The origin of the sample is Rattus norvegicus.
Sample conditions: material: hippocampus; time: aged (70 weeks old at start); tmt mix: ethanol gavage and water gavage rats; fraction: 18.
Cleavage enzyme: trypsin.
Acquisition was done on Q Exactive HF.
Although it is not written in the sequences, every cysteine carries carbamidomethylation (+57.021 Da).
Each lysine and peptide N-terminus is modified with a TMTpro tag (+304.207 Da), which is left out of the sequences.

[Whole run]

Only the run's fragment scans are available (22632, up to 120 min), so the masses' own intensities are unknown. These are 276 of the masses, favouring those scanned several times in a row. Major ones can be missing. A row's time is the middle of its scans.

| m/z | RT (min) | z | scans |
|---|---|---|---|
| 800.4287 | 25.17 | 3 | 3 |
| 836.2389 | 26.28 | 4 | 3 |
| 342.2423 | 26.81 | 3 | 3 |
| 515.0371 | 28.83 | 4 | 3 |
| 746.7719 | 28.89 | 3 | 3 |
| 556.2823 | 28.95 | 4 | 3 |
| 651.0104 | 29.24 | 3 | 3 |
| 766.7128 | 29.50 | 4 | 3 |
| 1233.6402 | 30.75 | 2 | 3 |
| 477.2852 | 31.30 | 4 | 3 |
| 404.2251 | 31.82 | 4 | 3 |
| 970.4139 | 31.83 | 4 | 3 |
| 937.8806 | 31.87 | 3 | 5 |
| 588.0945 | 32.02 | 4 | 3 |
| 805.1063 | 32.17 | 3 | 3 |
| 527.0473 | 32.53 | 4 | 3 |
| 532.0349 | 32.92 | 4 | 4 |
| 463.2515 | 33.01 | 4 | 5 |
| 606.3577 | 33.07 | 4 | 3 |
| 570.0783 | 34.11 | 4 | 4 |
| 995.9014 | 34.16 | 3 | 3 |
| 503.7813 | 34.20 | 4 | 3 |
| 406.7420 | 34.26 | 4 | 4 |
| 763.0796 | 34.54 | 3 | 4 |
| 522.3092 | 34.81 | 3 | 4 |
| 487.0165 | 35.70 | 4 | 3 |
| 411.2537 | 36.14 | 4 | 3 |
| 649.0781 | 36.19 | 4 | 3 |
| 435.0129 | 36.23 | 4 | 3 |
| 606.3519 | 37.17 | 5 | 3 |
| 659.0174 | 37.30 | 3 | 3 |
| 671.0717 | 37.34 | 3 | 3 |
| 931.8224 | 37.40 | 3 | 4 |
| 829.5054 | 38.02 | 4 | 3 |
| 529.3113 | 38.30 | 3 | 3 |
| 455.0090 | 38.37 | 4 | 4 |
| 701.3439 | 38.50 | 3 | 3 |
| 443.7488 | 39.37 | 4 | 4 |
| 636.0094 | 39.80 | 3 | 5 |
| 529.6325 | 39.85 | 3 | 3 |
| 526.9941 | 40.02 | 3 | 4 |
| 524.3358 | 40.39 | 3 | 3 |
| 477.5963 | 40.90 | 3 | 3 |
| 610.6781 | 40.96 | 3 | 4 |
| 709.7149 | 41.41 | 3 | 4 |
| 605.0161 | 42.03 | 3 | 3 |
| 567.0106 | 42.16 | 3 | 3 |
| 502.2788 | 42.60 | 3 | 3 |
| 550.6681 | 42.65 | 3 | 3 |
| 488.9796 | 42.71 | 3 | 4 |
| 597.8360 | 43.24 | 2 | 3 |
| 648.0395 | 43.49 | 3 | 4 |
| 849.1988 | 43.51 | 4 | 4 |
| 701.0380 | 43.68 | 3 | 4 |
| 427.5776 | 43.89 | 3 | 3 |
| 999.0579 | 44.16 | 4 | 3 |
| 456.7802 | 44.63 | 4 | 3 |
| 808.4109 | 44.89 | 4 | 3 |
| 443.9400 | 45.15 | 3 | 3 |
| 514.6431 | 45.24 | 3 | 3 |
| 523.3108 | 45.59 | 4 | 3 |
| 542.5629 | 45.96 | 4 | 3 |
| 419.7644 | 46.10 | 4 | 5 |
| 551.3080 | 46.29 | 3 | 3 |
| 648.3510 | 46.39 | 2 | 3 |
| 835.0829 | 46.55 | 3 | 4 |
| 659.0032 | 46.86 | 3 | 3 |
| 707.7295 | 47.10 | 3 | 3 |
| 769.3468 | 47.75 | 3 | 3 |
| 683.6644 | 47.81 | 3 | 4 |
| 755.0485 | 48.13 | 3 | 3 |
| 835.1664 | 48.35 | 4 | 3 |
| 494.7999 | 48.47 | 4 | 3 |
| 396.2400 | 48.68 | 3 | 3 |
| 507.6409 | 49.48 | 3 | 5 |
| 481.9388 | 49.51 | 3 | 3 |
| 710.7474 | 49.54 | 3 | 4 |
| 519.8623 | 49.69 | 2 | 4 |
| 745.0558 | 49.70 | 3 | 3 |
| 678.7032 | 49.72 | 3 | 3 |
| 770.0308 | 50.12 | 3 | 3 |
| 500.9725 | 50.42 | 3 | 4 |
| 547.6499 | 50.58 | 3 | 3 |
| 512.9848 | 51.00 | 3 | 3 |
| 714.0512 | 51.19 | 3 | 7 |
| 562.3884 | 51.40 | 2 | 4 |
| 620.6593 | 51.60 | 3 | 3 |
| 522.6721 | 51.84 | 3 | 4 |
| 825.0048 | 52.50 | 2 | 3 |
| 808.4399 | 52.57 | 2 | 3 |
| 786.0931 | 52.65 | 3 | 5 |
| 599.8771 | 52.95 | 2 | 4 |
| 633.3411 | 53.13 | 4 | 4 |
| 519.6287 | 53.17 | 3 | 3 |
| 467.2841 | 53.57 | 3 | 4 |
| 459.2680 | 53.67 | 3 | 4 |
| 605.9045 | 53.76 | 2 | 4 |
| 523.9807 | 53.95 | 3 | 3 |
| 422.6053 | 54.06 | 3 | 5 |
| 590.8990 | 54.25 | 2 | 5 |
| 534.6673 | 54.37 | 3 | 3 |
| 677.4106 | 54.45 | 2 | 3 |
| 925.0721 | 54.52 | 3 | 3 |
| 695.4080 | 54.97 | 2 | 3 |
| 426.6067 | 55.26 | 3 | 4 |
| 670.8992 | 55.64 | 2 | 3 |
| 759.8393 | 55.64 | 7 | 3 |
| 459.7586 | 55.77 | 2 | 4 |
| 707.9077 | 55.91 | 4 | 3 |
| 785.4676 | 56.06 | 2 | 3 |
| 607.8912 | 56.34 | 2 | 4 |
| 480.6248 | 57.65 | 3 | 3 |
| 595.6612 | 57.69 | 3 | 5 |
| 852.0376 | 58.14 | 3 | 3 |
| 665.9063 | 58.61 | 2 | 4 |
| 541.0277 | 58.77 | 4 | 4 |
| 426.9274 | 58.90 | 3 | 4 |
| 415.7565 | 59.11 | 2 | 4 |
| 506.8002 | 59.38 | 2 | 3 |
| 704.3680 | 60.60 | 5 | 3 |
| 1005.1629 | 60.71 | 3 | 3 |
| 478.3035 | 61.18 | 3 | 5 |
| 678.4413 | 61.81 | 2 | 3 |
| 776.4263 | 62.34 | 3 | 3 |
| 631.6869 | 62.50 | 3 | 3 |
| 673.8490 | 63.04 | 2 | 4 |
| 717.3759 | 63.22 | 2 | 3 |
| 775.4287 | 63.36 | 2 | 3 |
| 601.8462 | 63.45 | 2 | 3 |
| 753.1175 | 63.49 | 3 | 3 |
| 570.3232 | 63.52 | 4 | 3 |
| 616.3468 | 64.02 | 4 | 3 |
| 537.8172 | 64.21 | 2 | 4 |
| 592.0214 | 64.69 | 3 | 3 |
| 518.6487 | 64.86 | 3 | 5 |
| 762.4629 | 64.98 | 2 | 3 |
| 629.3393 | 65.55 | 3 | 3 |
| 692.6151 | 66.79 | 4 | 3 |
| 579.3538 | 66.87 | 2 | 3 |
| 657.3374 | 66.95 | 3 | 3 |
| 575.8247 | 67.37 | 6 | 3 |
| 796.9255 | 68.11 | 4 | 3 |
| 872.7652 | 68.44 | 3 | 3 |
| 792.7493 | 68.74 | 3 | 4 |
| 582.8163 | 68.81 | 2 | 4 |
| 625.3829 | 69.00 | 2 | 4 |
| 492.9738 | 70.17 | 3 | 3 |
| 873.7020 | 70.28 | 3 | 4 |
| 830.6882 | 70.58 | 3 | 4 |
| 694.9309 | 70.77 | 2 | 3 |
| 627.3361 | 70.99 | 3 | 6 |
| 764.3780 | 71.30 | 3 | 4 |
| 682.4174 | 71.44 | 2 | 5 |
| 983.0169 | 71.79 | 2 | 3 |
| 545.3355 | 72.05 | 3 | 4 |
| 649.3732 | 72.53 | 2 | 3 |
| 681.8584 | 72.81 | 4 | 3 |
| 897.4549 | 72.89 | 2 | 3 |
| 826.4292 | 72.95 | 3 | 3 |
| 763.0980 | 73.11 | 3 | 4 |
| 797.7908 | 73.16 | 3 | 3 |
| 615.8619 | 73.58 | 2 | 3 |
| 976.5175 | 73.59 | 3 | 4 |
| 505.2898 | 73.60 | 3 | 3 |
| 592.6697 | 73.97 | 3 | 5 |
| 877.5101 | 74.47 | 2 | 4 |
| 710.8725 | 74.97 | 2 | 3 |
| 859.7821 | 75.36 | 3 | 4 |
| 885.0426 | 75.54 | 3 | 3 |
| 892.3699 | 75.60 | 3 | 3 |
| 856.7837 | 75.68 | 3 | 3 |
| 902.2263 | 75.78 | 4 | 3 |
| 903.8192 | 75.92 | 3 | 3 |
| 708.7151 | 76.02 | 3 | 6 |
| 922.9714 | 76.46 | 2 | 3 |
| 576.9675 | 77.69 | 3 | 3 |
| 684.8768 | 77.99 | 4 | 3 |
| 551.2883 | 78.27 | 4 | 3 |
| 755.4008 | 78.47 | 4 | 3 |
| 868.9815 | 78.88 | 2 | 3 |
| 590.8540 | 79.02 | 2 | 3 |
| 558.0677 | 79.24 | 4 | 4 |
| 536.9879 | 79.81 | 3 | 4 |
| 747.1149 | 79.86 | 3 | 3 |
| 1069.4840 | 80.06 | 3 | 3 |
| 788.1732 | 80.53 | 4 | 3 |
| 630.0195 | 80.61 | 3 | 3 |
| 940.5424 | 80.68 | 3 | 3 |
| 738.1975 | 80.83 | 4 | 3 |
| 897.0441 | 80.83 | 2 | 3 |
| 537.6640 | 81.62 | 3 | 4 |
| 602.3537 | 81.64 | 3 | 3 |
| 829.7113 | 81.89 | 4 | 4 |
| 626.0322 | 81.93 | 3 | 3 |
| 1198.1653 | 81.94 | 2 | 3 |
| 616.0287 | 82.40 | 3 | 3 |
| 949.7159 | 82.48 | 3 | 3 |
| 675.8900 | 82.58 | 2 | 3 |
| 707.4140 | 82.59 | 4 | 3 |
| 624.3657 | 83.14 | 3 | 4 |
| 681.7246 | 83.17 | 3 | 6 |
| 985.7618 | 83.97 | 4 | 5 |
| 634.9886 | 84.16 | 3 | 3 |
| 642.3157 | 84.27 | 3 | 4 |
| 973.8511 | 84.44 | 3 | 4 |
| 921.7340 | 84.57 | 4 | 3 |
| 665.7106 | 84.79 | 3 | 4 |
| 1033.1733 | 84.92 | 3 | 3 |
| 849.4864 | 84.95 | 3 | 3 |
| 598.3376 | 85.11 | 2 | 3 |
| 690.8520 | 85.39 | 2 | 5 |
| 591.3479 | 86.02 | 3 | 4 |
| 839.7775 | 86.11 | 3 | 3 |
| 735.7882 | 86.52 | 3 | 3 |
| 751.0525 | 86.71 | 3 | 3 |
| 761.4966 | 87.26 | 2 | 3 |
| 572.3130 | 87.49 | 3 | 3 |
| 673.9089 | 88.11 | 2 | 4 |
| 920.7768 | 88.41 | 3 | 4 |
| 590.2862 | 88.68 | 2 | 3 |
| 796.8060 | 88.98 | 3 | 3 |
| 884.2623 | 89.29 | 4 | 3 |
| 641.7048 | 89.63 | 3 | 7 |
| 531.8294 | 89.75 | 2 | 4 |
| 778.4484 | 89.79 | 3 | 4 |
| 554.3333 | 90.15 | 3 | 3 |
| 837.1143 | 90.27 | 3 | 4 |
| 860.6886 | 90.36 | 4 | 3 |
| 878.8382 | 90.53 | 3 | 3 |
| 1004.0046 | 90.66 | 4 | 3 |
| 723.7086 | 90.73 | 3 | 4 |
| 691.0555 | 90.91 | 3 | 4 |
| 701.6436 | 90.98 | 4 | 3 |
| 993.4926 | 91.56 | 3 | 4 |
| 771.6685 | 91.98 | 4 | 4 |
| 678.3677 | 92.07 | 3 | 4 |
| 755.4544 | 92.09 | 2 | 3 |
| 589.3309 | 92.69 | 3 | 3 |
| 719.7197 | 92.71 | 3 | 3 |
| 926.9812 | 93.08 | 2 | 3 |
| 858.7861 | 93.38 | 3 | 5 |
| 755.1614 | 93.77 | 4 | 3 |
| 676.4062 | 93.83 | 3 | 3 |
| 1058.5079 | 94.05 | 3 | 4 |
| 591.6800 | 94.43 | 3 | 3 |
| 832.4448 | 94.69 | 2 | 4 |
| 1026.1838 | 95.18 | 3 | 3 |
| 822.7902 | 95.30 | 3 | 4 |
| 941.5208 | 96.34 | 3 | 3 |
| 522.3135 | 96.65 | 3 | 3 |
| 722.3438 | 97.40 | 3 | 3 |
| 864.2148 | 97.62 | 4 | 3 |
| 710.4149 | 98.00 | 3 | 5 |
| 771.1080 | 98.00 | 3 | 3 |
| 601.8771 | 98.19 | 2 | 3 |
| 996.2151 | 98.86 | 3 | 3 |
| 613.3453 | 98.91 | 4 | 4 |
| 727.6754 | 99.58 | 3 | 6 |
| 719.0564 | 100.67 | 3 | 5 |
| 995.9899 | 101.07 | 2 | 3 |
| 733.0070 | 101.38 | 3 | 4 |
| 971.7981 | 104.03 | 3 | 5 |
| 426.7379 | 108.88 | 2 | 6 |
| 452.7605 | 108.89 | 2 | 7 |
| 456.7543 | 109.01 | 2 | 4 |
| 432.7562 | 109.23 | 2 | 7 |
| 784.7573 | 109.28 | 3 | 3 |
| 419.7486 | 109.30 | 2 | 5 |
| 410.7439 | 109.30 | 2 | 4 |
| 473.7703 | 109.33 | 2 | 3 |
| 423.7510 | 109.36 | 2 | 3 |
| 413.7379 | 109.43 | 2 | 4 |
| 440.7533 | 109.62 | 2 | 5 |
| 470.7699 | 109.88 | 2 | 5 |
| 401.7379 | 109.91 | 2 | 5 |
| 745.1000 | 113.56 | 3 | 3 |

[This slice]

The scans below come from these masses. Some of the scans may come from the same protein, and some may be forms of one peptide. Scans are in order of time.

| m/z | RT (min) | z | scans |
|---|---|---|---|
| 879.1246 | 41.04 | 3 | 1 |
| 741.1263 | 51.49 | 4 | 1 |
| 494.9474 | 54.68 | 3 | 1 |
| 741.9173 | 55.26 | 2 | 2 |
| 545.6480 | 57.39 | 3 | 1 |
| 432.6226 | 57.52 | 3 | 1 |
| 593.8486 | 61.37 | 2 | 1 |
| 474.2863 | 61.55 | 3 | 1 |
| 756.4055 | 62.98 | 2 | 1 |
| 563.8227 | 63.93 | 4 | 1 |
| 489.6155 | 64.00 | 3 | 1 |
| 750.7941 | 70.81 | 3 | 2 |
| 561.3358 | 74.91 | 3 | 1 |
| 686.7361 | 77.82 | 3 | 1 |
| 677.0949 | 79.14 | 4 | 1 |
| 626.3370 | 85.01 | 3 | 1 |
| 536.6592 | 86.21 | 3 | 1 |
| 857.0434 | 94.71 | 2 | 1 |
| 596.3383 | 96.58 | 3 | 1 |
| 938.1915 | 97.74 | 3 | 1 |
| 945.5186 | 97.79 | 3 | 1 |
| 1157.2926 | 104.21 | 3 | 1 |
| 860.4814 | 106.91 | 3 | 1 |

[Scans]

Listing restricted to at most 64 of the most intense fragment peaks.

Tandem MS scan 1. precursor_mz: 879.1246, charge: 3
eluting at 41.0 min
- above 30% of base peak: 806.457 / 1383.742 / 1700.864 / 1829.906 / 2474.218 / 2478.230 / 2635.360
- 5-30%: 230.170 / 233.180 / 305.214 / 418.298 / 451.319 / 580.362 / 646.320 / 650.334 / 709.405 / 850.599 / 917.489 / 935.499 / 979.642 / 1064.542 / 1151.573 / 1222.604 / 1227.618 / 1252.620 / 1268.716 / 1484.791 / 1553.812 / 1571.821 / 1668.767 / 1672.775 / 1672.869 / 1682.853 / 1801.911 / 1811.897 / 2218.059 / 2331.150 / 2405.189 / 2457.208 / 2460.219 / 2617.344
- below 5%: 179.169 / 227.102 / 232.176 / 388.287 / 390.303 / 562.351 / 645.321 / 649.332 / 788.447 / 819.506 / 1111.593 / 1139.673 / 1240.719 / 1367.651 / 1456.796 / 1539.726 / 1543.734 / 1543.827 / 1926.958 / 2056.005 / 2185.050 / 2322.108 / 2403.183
Peak assignments:
y(1) 451.319
y(2) 580.362
y(3) 709.405
y(4) 806.457
y(5) 935.499
y(6) 1064.542
y(7) 1151.573
y(8) 1252.620
y(9) 1367.651
y(13) 2218.059
b(1) 418.298
b(2) 850.599
b(3) 979.642
b(4) 1139.673
b(5) 1268.716
b(6) 1383.742
b(7) 1484.791
b(8) 1571.821
b(9) 1700.864
b(10) 1829.906
b(11) 1926.958
b(12) 2056.005
b(13) 2185.050
y(2)-H2O 562.351
y(4)-H2O 788.447
y(5)-H2O 917.489
b(8)-H2O 1553.812
b(9)-H2O 1682.853
b(10)-H2O 1811.897
a(1) 390.303
a(5) 1240.719
a(7) 1456.796
a(8) 1543.827
a(9) 1672.869
a(10) 1801.911
prec 2635.360
EP internal 227.102
intact tag 305.214
Shortlist:
1. LKECEDTSEEPEEK	firm

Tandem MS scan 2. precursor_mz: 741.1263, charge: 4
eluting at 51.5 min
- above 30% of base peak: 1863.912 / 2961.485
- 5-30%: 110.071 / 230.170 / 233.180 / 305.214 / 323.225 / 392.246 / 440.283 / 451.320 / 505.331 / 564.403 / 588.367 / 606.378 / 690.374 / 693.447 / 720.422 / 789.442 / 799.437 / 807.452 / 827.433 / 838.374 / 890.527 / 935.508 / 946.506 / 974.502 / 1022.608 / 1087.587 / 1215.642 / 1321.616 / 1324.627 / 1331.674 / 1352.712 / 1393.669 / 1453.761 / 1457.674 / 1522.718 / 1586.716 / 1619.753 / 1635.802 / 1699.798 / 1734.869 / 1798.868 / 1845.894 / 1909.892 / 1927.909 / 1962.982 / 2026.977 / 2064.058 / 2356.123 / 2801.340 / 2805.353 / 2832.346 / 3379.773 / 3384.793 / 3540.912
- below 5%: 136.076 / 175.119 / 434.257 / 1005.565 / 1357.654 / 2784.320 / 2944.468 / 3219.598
Peak assignments:
y(1) 175.119
y(12) 1457.674
y(13) 1586.716
y(14) 1699.798
y(15) 1798.868
y(16) 1927.909
y(17) 2026.977
y(20) 2356.123
b(1) 392.246
b(2) 505.331
b(3) 606.378
b(4) 720.422
b(5) 807.452
b(6) 935.508
y(12)-CH4SO 1393.669
y(13)-CH4SO 1522.718
y(14)-CH4SO 1635.802
y(15)-CH4SO 1734.869
y(16)-CH4SO 1863.912
y(16)-H2O 1909.892
y(17)-CH4SO 1962.982
b(3)-H2O 588.367
b(5)-H2O 789.442
prec 2961.485
immonium H 110.071
intact tag 305.214
Shortlist:
1. SITNSQVEVLENCGHSVVM[Oxidation]ERPR	firm

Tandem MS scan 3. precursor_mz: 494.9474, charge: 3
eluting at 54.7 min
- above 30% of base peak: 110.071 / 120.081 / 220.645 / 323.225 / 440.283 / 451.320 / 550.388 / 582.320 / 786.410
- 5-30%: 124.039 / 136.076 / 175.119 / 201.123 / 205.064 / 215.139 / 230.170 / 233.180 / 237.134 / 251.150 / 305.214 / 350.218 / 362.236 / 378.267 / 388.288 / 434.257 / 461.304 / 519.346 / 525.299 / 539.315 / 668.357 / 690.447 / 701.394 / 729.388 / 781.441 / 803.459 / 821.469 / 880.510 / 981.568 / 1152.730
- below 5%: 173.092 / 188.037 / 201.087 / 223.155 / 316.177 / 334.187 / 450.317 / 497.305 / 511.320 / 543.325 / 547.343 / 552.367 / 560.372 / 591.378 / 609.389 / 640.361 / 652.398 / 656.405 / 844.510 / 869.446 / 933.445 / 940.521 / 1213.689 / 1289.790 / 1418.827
Peak assignments:
y(1) 451.320
y(2) 550.388
b(1) 362.236
b(2) 525.299
b(3) 582.320
b(4) 729.388
b(5) 786.410
b(6) 933.445
y(4)-CH4SO 690.447
b(6)-CH4SO 869.446
a(2) 497.305
a(4) 701.394
immonium F 120.081
immonium Y 136.076
intact tag 305.214
Shortlist:
1. GYGFGM[Oxidation]VK	firm

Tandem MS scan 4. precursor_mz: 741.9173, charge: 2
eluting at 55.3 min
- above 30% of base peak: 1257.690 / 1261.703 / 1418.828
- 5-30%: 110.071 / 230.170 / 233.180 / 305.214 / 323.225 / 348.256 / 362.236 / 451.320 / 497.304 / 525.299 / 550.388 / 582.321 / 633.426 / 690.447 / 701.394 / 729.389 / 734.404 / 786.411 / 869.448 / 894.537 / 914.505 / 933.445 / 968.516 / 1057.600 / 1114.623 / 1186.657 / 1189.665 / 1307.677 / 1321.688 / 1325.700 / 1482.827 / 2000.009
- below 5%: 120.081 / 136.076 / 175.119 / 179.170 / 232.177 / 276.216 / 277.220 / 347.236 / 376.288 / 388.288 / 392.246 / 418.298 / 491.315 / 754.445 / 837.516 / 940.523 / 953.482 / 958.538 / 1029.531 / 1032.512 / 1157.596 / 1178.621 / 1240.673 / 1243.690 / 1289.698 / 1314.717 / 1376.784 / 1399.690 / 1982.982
The same neutral mass as scan 3, in a different charge state. Recurring here: that scan's b(1), b(2), b(3), b(4), b(5), b(6), y(1) and y(2).
Peak assignments:
y(1) 451.320
y(2) 550.388
y(4) 754.445
y(6) 958.538
b(1) 362.236
b(2) 525.299
b(3) 582.321
b(4) 729.389
b(5) 786.411
b(6) 933.445
b(7) 1032.512
y(3)-CH4SO 633.426
y(4)-CH4SO 690.447
y(5)-CH4SO 837.516
y(6)-CH4SO 894.537
y(7)-CH4SO 1057.600
b(6)-CH4SO 869.448
b(7)-CH4SO 968.516
a(2) 497.304
a(4) 701.394
prec 1482.827
immonium F 120.081
immonium Y 136.076
intact tag 305.214
Shortlist:
1. GYGFGM[Oxidation]VK	firm

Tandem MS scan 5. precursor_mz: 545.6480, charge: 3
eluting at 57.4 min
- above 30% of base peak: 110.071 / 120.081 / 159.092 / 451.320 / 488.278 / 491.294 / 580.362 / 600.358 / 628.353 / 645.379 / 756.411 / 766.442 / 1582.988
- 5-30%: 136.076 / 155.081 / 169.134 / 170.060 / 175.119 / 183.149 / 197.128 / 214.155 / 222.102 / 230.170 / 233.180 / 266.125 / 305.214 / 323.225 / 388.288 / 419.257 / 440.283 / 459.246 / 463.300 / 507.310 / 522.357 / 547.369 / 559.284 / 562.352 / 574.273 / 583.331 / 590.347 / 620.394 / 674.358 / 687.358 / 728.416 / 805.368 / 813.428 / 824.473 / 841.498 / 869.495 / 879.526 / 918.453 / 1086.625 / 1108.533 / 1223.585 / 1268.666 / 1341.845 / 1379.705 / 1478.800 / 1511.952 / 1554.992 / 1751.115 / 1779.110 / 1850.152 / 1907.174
Peak assignments:
y(1) 451.320
y(2) 580.362
y(3) 766.442
y(4) 879.526
b(1) 491.294
b(2) 628.353
b(3) 756.411
b(4) 869.495
y(2)-H2O 562.352
a(1) 463.300
a(2) 600.358
a(3) 728.416
a(4) 841.498
HQ internal 266.125
immonium H 110.071
immonium W 159.092
intact tag 305.214
Shortlist:
1. WHQLWEK	firm

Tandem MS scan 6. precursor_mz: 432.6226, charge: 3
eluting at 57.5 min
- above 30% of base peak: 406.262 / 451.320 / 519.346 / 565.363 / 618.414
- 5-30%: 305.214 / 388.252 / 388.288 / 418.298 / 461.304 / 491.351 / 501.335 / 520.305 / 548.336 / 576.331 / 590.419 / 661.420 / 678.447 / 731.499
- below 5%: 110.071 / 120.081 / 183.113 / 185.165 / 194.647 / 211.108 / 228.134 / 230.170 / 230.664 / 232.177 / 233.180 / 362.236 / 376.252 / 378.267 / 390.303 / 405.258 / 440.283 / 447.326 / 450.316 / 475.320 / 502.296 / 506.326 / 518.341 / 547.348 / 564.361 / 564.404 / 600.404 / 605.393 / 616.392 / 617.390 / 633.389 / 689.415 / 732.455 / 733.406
Peak assignments:
y(1) 451.320
y(3) 565.363
y(4) 678.447
b(1) 406.262
b(2) 519.346
b(3) 618.414
b(4) 731.499
y(3)-H2O 547.348
y(3)-NH3 548.336
y(4)-NH3 661.420
b(2)-H2O 501.335
b(3)-H2O 600.404
a(1) 378.267
a(2) 491.351
a(3) 590.419
IGG internal 228.134
intact tag 305.214
Shortlist:
1. TIVIGGK	speculative
2. TVIIGGK	speculative
3. TVLLGGK	speculative

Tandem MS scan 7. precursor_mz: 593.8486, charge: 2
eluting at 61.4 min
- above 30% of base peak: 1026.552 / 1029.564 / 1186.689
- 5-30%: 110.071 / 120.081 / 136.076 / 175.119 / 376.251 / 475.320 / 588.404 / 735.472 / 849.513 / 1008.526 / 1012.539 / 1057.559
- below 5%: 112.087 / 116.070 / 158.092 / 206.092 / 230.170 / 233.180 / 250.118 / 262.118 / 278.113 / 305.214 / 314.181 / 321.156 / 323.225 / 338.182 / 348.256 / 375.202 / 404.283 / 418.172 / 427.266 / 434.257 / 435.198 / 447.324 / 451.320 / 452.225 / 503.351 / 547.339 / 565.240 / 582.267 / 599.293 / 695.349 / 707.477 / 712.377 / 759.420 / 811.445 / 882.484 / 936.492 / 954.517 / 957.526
Peak assignments:
y(1) 175.119
y(2) 338.182
y(3) 452.225
y(4) 599.293
y(5) 712.377
y(6) 811.445
b(1) 376.251
b(2) 475.320
b(3) 588.404
b(4) 735.472
b(5) 849.513
y(1)-NH3 158.092
y(2)-NH3 321.156
y(3)-NH3 435.198
y(4)-NH3 582.267
y(5)-NH3 695.349
a(1) 348.256
a(2) 447.324
a(4) 707.477
prec 1186.689
LFN internal 375.202
immonium R-NH3 112.087
immonium F 120.081
immonium Y 136.076
intact tag 305.214
Shortlist:
1. AVLFNYR	firm

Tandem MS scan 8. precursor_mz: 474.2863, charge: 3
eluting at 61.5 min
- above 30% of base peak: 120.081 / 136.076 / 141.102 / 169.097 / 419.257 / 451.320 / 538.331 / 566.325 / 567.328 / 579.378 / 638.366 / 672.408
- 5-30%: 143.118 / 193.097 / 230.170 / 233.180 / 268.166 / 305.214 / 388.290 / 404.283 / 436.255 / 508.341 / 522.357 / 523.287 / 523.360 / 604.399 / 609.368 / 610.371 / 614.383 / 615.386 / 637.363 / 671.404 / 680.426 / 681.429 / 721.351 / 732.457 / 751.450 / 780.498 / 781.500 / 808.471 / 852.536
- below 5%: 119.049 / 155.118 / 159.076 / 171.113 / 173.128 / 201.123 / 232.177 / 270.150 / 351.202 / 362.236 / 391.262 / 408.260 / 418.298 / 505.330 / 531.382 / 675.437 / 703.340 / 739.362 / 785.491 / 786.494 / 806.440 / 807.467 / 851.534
Peak assignments:
y(1) 451.320
y(2) 614.383
y(3) 671.404
b(1) 419.257
b(2) 566.325
b(3) 637.363
b(5) 807.467
a(1) 391.262
a(2) 538.331
a(3) 609.368
LG-CO internal 143.118
LG internal 171.113
immonium F 120.081
immonium Y 136.076
intact tag 305.214
Shortlist:
1. NFALGYK	firm

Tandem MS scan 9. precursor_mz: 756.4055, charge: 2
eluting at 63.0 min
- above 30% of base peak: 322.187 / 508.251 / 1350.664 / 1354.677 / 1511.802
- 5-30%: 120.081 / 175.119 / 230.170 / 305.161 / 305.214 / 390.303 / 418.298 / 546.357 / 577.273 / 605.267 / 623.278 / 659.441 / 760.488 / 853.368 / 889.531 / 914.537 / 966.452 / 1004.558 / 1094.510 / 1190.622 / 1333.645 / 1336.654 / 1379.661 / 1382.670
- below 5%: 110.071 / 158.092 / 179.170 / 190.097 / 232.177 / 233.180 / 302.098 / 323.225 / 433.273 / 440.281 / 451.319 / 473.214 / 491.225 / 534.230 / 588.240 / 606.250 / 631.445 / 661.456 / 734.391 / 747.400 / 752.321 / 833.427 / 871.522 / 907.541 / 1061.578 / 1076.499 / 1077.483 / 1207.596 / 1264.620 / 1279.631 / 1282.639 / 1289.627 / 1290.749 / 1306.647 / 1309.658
Peak assignments: no ion series assigned
Shortlist: unknown

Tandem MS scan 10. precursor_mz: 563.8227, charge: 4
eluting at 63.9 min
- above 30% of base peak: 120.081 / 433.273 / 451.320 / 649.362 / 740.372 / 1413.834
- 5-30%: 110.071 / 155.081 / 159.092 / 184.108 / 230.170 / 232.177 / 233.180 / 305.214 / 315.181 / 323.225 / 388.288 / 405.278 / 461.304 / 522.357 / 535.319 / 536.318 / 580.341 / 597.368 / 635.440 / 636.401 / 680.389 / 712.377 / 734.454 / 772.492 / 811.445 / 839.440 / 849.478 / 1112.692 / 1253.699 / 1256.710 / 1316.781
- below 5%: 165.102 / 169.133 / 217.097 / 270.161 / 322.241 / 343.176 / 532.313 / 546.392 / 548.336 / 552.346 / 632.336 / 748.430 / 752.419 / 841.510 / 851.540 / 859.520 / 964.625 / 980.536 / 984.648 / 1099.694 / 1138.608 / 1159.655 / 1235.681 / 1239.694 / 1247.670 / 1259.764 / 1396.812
Peak assignments:
y(1) 451.320
y(3) 680.389
y(4) 1112.692
y(5) 1259.764
y(6) 1316.781
y(7) 1413.834
b(1) 433.273
b(2) 580.341
b(3) 740.372
b(4) 839.440
y(4)-NH3^2 548.336
y(7)-NH3 1396.812
a(1) 405.278
a(2) 552.346
a(3) 712.377
a(4) 811.445
PG internal 155.081
PGFK internal 734.454
immonium F 120.081
intact tag 305.214
Shortlist:
1. QFCVPGFKNN[Deamidated]K	fair
2. QFCVPGFKN[Deamidated]NK	speculative
Localization is not certain.

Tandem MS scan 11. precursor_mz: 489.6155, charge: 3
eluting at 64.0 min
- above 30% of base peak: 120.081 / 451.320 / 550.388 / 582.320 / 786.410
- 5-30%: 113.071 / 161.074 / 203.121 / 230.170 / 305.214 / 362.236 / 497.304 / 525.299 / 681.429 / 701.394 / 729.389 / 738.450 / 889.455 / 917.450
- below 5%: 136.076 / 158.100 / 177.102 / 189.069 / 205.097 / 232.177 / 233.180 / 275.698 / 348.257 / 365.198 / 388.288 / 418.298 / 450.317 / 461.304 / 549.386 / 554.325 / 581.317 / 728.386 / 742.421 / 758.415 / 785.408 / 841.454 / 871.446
Compared with scan 4, this peptide measures about 16.00 Da lighter. Shared peaks include that scan's b(1), b(2), b(3), b(4), b(5), y(1) and y(2). Moved by the same mass: scan 4's b(6) to 917.450, y(4) to 738.450.
Peak assignments:
y(1) 451.320
y(2) 550.388
y(2)^2 275.698
y(3) 681.429
y(4) 738.450
b(1) 362.236
b(2) 525.299
b(3) 582.320
b(4) 729.389
b(5) 786.410
b(6) 917.450
a(2) 497.304
a(3) 554.325
a(4) 701.394
a(5) 758.415
a(6) 889.455
GM-CO internal 161.074
GF-CO internal 177.102
GM internal 189.069
GF internal 205.097
immonium F 120.081
immonium Y 136.076
intact tag 305.214
Shortlist:
1. GYGFGMVK	firm

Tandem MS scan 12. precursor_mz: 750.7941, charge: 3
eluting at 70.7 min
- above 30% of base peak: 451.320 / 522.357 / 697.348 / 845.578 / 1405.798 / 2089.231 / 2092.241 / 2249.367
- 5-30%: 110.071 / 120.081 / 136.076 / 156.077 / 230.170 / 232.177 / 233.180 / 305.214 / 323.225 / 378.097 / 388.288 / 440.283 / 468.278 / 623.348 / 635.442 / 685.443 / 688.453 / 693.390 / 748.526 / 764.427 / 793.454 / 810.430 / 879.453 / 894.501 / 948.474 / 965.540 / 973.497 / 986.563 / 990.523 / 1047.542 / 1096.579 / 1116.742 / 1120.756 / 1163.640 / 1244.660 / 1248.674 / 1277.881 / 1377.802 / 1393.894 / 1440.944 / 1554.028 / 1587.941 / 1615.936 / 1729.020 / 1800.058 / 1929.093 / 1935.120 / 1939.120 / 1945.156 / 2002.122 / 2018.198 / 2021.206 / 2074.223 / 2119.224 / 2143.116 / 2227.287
Peak assignments:
y(1) 451.320
y(2) 522.357
y(3) 635.442
y(4) 748.526
y(5) 845.578
y(6) 1277.881
y(7) 1440.944
y(8) 1554.028
b(1) 468.278
b(3) 697.348
b(4) 810.430
b(5) 973.497
b(6) 1405.798
b(8) 1615.936
b(9) 1729.020
b(10) 1800.058
a(1) 440.283
a(6) 1377.802
a(8) 1587.941
immonium Y 136.076
intact tag 305.214
Shortlist:
1. YNDIYKPLLAK	firm

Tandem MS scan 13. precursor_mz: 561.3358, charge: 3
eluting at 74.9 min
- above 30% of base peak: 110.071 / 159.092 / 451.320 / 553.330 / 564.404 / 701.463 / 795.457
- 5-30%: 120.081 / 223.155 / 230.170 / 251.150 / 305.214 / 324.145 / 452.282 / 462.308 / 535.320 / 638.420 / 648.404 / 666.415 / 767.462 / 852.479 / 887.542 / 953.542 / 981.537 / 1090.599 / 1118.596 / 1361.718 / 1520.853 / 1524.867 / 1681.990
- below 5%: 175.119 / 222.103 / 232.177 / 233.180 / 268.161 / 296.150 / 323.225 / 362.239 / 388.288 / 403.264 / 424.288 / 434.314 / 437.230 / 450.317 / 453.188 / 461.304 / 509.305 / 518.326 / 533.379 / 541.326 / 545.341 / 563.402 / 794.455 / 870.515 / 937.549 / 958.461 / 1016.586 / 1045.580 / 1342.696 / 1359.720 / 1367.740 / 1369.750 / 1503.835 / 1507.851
Peak assignments:
y(1) 451.320
y(2) 564.404
y(3) 701.463
y(4) 887.542
y(5) 1016.586
b(1) 452.282
b(2) 553.330
b(3) 666.415
b(4) 795.457
b(5) 981.537
b(6) 1118.596
y(4)-NH3 870.515
b(2)-H2O 535.320
b(3)-H2O 648.404
a(1) 424.288
a(3) 638.420
a(4) 767.462
a(5) 953.542
a(6) 1090.599
prec 1681.990
HL-CO internal 223.155
HL internal 251.150
WH-CO internal 296.150
WH internal 324.145
WHL internal 437.230
EWH internal 453.188
immonium H 110.071
immonium F 120.081
immonium W 159.092
intact tag 305.214
Shortlist:
1. FTIEWHLK	firm

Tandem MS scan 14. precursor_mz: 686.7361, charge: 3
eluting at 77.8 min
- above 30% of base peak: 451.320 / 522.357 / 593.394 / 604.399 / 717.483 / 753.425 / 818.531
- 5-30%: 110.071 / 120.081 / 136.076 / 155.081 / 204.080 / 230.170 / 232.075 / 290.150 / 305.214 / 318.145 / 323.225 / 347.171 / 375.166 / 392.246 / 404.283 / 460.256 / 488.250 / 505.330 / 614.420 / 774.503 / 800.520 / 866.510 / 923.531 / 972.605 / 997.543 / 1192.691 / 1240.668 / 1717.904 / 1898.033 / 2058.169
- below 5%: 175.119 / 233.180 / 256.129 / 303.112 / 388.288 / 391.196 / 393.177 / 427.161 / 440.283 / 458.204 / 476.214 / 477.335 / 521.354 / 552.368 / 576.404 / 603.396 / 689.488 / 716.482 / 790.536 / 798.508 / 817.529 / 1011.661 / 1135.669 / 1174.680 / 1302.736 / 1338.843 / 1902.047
Peak assignments:
y(1) 451.320
y(2) 522.357
y(3) 593.394
y(4) 753.425
y(5) 866.510
y(6) 923.531
y(9) 1240.668
b(1) 392.246
b(2) 505.330
b(3) 604.399
b(4) 717.483
b(5) 818.531
b(7) 972.605
b(8) 1135.669
b(9) 1192.691
b(5)-H2O 800.520
b(9)-H2O 1174.680
a(2) 477.335
a(3) 576.404
a(4) 689.488
a(5) 790.536
PG internal 155.081
CA-CO internal 204.080
CA internal 232.075
TPG internal 256.129
CAA internal 303.112
PGY internal 318.145
PGYG internal 375.166
GYGL internal 391.196
PGYGL internal 488.250
immonium Y 136.076
intact tag 305.214
Shortlist:
1. SIVITPGYGLCAAK	firm

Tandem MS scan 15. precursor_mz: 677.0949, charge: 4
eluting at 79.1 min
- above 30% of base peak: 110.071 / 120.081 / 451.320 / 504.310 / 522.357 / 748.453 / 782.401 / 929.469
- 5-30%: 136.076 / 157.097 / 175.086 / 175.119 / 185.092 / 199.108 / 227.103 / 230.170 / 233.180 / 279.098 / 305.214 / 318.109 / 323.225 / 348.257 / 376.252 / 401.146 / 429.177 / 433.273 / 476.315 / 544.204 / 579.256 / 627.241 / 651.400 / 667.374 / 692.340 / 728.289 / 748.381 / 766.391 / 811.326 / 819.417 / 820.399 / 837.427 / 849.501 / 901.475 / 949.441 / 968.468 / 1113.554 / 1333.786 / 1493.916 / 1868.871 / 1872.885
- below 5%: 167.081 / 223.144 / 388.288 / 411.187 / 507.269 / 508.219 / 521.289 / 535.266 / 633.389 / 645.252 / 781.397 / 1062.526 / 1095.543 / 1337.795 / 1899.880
Peak assignments: no ion series assigned
Shortlist: no peptide assigned

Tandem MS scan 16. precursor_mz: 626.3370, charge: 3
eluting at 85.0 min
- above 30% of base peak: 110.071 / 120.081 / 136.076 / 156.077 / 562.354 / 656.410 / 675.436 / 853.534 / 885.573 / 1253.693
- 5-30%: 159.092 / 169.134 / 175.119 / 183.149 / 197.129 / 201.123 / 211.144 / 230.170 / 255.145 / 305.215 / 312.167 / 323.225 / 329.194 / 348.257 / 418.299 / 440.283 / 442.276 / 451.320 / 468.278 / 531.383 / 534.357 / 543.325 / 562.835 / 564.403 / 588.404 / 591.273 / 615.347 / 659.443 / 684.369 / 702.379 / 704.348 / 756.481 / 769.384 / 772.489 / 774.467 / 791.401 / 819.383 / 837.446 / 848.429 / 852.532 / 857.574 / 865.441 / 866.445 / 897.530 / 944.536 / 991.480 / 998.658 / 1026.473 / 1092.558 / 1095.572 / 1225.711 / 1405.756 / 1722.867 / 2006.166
Peak assignments:
y(1) 175.119
y(3) 329.194
y(4) 442.276
y(5) 543.325
y(6) 656.410
y(8) 852.532
b(1) 468.278
b(2) 615.347
b(3) 702.379
b(4) 865.441
y(3)-NH3 312.167
b(3)-H2O 684.369
a(1) 440.283
a(4) 837.446
immonium F 120.081
immonium Y 136.076
intact tag 305.215
Shortlist:
1. YFSYCPVITIPGR	firm

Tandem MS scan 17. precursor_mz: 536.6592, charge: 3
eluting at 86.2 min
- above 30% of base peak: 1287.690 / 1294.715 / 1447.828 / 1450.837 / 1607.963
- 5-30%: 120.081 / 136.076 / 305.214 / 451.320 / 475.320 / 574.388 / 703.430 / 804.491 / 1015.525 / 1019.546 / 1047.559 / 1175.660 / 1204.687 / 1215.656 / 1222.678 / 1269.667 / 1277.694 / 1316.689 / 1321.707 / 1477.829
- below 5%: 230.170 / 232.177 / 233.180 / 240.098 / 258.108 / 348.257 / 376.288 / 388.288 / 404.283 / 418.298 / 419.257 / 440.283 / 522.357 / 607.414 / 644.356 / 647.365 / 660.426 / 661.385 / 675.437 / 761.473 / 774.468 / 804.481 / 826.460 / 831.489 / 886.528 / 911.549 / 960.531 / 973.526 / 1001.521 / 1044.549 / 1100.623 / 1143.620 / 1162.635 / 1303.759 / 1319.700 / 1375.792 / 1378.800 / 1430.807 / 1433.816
Peak assignments:
y(1) 451.320
y(2) 522.357
y(8) 1204.687
b(1) 404.283
b(2) 475.320
b(4) 675.437
b(5) 826.460
a(1) 376.288
prec^2 804.481
prec 1607.963
immonium F 120.081
intact tag 305.214
Shortlist:
1. VAISELFAK plus a sodium ion in place of a proton (+21.982 Da), site not determined	tentative

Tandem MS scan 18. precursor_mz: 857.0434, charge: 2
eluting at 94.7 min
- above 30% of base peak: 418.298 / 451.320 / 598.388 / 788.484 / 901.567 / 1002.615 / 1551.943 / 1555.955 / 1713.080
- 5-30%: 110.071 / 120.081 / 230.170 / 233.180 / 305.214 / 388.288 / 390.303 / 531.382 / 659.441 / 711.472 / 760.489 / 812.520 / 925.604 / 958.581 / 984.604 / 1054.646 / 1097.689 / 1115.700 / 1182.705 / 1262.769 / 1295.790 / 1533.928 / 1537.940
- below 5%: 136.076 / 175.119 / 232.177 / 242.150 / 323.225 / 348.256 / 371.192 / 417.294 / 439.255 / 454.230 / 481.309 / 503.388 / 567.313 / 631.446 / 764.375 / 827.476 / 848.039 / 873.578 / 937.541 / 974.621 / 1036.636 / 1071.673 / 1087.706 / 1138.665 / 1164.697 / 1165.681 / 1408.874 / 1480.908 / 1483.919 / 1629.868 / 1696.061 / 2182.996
Peak assignments:
y(1) 451.320
y(2) 598.388
y(3) 711.472
y(4) 812.520
y(5) 925.604
y(6) 1054.646
y(7) 1182.705
y(8) 1295.790
b(1) 418.298
b(2) 531.382
b(3) 659.441
b(4) 788.484
b(5) 901.567
b(6) 1002.615
b(7) 1115.700
b(8) 1262.769
y(6)-H2O 1036.636
y(7)-H2O 1164.697
y(7)-NH3 1165.681
b(6)-H2O 984.604
b(7)-H2O 1097.689
a(1) 390.303
a(2) 503.388
a(3) 631.446
a(4) 760.489
a(5) 873.578
a(6) 974.621
a(7) 1087.706
prec-H2O^2 848.039
prec 1713.080
IQ internal 242.150
IQE internal 371.192
immonium F 120.081
intact tag 305.214
Shortlist:
1. IIQELTIFK	firm

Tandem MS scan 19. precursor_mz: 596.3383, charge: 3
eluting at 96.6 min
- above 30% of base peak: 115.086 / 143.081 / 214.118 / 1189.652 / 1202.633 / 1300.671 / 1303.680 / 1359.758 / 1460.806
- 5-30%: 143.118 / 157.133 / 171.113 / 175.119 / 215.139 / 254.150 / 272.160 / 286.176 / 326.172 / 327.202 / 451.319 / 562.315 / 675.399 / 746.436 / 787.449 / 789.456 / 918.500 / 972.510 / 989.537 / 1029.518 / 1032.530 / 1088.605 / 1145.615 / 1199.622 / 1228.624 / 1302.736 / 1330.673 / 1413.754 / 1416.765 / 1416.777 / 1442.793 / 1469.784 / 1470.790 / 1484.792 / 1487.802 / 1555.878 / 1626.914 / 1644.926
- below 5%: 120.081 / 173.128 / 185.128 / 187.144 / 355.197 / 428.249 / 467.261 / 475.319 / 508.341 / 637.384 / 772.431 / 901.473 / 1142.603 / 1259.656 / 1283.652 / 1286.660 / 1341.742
Peak assignments: no ion series assigned
Shortlist: no reliable match

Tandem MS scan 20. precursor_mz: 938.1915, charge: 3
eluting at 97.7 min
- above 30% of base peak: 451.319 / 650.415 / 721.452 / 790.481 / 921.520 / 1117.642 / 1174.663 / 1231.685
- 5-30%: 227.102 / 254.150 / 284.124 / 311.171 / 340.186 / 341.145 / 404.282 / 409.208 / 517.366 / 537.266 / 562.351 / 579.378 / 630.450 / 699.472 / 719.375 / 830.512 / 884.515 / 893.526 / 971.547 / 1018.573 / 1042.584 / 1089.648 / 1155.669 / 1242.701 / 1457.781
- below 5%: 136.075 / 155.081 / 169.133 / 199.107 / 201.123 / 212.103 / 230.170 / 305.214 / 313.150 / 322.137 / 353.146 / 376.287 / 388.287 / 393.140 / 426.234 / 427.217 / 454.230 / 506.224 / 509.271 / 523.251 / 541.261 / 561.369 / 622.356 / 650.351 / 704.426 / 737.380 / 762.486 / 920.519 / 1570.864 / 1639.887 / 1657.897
Peak assignments:
y(1) 451.319
y(2) 579.378
y(3) 650.415
y(4) 721.452
y(5) 884.515
y(6) 971.547
y(7) 1042.584
y(8) 1155.669
y(9) 1242.701
b(1) 404.282
b(2) 517.366
b(3) 630.450
b(4) 790.481
b(5) 921.520
b(6) 1018.573
b(7) 1117.642
b(8) 1174.663
b(9) 1231.685
b(11) 1457.781
b(12) 1570.864
b(13) 1657.897
y(2)-H2O 561.369
y(2)-NH3 562.351
y(4)-NH3 704.426
b(13)-H2O 1639.887
a(1) 376.287
a(4) 762.486
a(5) 893.526
a(7) 1089.648
GP internal 155.081
PE-CO internal 199.107
LS internal 201.123
GGP internal 212.103
PE internal 227.102
PVG internal 254.150
GPE internal 284.124
PVGG internal 311.171
ASY internal 322.137
PEL internal 340.186
GGPE internal 341.145
PELS internal 427.217
PVGGPE internal 537.266
immonium Y 136.075
intact tag 305.214
Shortlist:
1. VLICMPVGGPELSLASYAAQK	firm

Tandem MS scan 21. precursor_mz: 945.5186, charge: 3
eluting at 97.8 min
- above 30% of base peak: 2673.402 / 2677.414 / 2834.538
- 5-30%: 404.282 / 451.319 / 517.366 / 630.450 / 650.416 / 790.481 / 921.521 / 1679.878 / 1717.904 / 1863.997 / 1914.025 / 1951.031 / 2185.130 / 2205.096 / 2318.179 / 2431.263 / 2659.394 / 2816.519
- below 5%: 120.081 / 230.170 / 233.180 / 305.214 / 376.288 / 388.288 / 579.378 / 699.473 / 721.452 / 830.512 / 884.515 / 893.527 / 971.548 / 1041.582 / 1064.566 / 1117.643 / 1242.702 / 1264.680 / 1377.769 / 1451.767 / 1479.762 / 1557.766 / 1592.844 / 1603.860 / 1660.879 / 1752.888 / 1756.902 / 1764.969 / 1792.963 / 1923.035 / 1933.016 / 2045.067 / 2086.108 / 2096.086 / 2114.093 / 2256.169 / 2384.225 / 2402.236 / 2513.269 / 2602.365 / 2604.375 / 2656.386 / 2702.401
Against scan 20, the neutral mass is about 21.98 Da heavier. The peaks in common include scan 20's b(7), y(1), y(2), y(3), y(4), y(5), y(6) and y(9). Moved by the same mass: that scan's b(11) to 1479.762, b(12) to 1592.844, b(13) to 1679.878.
Peak assignments:
y(1) 451.319
y(2) 579.378
y(3) 650.416
y(4) 721.452
y(5) 884.515
y(6) 971.548
y(9) 1242.702
y(12) 1603.860
y(13) 1660.879
y(14) 1717.904
y(16) 1914.025
y(17) 2045.067
y(18) 2205.096
y(19) 2318.179
y(20) 2431.263
b(1) 404.282
b(2) 517.366
b(3) 630.450
b(4) 790.481
b(5) 921.521
b(7) 1117.643
b(11) 1479.762
b(12) 1592.844
b(13) 1679.878
b(14) 1792.963
b(15) 1863.997
b(16) 1951.031
b(17) 2114.093
b(18) 2185.130
b(19) 2256.169
b(20) 2384.225
b(16)-H2O 1933.016
b(17)-H2O 2096.086
a(1) 376.288
a(5) 893.527
a(11) 1451.767
a(14) 1764.969
a(16) 1923.035
a(17) 2086.108
prec 2834.538
intact tag 305.214
Shortlist:
1. VLICMPVGGPELSLASYAAQK plus a sodium ion in place of a proton (+21.982 Da), site not determined	good

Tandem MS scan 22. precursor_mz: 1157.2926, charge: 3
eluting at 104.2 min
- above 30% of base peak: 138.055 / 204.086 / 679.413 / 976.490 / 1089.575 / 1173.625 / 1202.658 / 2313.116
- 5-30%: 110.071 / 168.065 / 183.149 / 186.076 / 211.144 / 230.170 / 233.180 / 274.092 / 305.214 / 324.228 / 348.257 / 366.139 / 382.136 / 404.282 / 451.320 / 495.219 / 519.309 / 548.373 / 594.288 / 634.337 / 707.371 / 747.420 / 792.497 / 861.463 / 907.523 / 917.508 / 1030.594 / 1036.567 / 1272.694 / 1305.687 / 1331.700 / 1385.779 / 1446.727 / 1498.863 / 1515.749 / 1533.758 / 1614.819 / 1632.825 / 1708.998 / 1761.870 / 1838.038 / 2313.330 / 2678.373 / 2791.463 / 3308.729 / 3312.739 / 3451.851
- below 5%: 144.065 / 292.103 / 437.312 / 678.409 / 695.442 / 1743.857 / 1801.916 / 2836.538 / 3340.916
Peak assignments:
y(1) 451.320
y(3) 679.413
y(4) 792.497
y(5) 907.523
y(6) 1036.567
y(7) 1173.625
y(8) 1272.694
y(9) 1385.779
y(10) 1498.863
y(12) 1708.998
y(13) 1838.038
y(22) 2836.538
b(1) 404.282
b(2) 519.309
b(3) 634.337
b(4) 747.420
b(5) 861.463
b(6) 976.490
b(7) 1089.575
b(8) 1202.658
b(9) 1331.700
b(10) 1446.727
b(11) 1533.758
b(12) 1632.825
b(13) 1761.870
b(21) 2678.373
b(22) 2791.463
b(11)-H2O 1515.749
b(12)-H2O 1614.819
b(13)-H2O 1743.857
PI-CO internal 183.149
PI internal 211.144
PII internal 324.228
HED internal 382.136
PIIL internal 437.312
HEDI internal 495.219
immonium H 110.071
intact tag 305.214
Shortlist:
1. VDDLNDLLEDSVEPIILVHEDIPMK	firm

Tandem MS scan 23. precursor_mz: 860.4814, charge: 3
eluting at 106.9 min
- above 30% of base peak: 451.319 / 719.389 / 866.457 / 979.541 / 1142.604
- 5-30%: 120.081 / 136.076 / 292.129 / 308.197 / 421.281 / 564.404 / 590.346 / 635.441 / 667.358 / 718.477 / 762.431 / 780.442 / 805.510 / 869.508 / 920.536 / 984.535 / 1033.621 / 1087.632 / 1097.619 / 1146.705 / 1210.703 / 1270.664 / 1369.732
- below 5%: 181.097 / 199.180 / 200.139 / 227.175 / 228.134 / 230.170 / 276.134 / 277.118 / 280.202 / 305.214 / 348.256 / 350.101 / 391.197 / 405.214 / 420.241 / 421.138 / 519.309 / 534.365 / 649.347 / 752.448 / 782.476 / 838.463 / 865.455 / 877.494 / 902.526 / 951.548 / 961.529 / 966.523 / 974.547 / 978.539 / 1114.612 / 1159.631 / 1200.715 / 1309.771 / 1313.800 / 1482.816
Peak assignments:
y(1) 451.319
y(2) 564.404
y(3) 635.441
y(4) 782.476
y(5) 869.508
y(6) 984.535
y(7) 1097.619
y(8) 1210.703
y(9) 1309.771
b(1) 420.241
b(2) 519.309
b(3) 590.346
b(4) 719.389
b(5) 866.457
b(6) 979.541
b(7) 1142.604
b(8) 1270.664
b(9) 1369.732
b(10) 1482.816
y(4)-CH4SO 718.477
y(5)-CH4SO 805.510
y(6)-CH4SO 920.536
y(6)-H2O 966.523
y(7)-CH4SO 1033.621
y(8)-CH4SO 1146.705
b(6)-H2O 961.529
a(5) 838.463
a(6) 951.548
a(7) 1114.612
LI-CO internal 199.180
QV-CO internal 200.139
LI internal 227.175
QV internal 228.134
EF internal 277.118
YQ internal 292.129
DSM[Oxidation] internal 350.101
YQV internal 391.197
LYQ internal 405.214
DSM[Oxidation]A internal 421.138
immonium F 120.081
immonium Y 136.076
intact tag 305.214
Shortlist:
1. DVAEFLYQVLIDSM[Oxidation]ALK	firm

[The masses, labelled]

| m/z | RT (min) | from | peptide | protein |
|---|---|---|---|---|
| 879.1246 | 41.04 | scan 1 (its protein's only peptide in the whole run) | LKECEDTSEEPEEK | Slc43a2 (rests on one peptide) |
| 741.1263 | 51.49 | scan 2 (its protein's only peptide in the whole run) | SITNSQVEVLENCGHSVVM[Oxidation]ERPR | Abhd6 (rests on one peptide) |
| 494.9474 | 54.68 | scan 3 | GYGFGM[Oxidation]VK | Vdac3 |
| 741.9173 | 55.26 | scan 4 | GYGFGM[Oxidation]VK | Vdac3 |
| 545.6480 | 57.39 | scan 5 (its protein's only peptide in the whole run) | WHQLWEK | Sbf2 (rests on one peptide) |
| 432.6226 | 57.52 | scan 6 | TIVIGGK (only a guess) | - |
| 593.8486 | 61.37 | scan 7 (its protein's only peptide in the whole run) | AVLFNYR | C3 (rests on one peptide) |
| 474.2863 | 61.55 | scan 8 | NFALGYK | Vdac3 |
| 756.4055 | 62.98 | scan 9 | unknown | - |
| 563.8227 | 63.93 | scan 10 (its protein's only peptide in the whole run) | QFCVPGFKNN[Deamidated]K (site uncertain) | Slc44a2 (rests on one peptide) |
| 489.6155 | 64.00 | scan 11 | GYGFGMVK | Vdac3 |
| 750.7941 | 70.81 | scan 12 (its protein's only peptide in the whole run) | YNDIYKPLLAK | Nap1l5 (rests on one peptide) |
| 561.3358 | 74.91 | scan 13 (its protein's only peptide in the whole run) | FTIEWHLK | Tmem87b (rests on one peptide) |
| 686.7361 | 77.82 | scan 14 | SIVITPGYGLCAAK | Nnt |
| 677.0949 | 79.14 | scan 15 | unknown | - |
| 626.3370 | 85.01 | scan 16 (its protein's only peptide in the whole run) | YFSYCPVITIPGR | Dhx57 (rests on one peptide) |
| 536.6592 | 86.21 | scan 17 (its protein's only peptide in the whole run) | VAISELFAK, carrying a sodium ion in place of a proton (+21.982 Da) at an undetermined site (only a guess) | Ncl, if the peptide is right (rests on one peptide) |
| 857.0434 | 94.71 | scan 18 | IIQELTIFK | Sacs |
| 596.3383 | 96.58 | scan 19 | unknown | - |
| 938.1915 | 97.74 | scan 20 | VLICMPVGGPELSLASYAAQK | Phactr1 |
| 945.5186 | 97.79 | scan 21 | VLICMPVGGPELSLASYAAQK, carrying a sodium ion in place of a proton (+21.982 Da) at an undetermined site | Phactr1 |
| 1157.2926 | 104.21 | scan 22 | VDDLNDLLEDSVEPIILVHEDIPMK | Sacs |
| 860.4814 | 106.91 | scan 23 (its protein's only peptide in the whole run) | DVAEFLYQVLIDSM[Oxidation]ALK | Signal recognition particle receptor subunit beta (Q7TP24) (rests on one peptide) |

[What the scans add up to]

- Scans 3, 4, 8 and 11: 2 peptides of Non-selective voltage-gated ion channel VDAC3 (Vdac3, Q9R1Z0). These scans cover residues 21-28 and 168-174 of its 283 residues.
- Scans 18 and 22: 2 peptides of Sacsin (Sacs, D4A1D3). These scans cover residues 930-938 and 1415-1439 of its 4590 residues.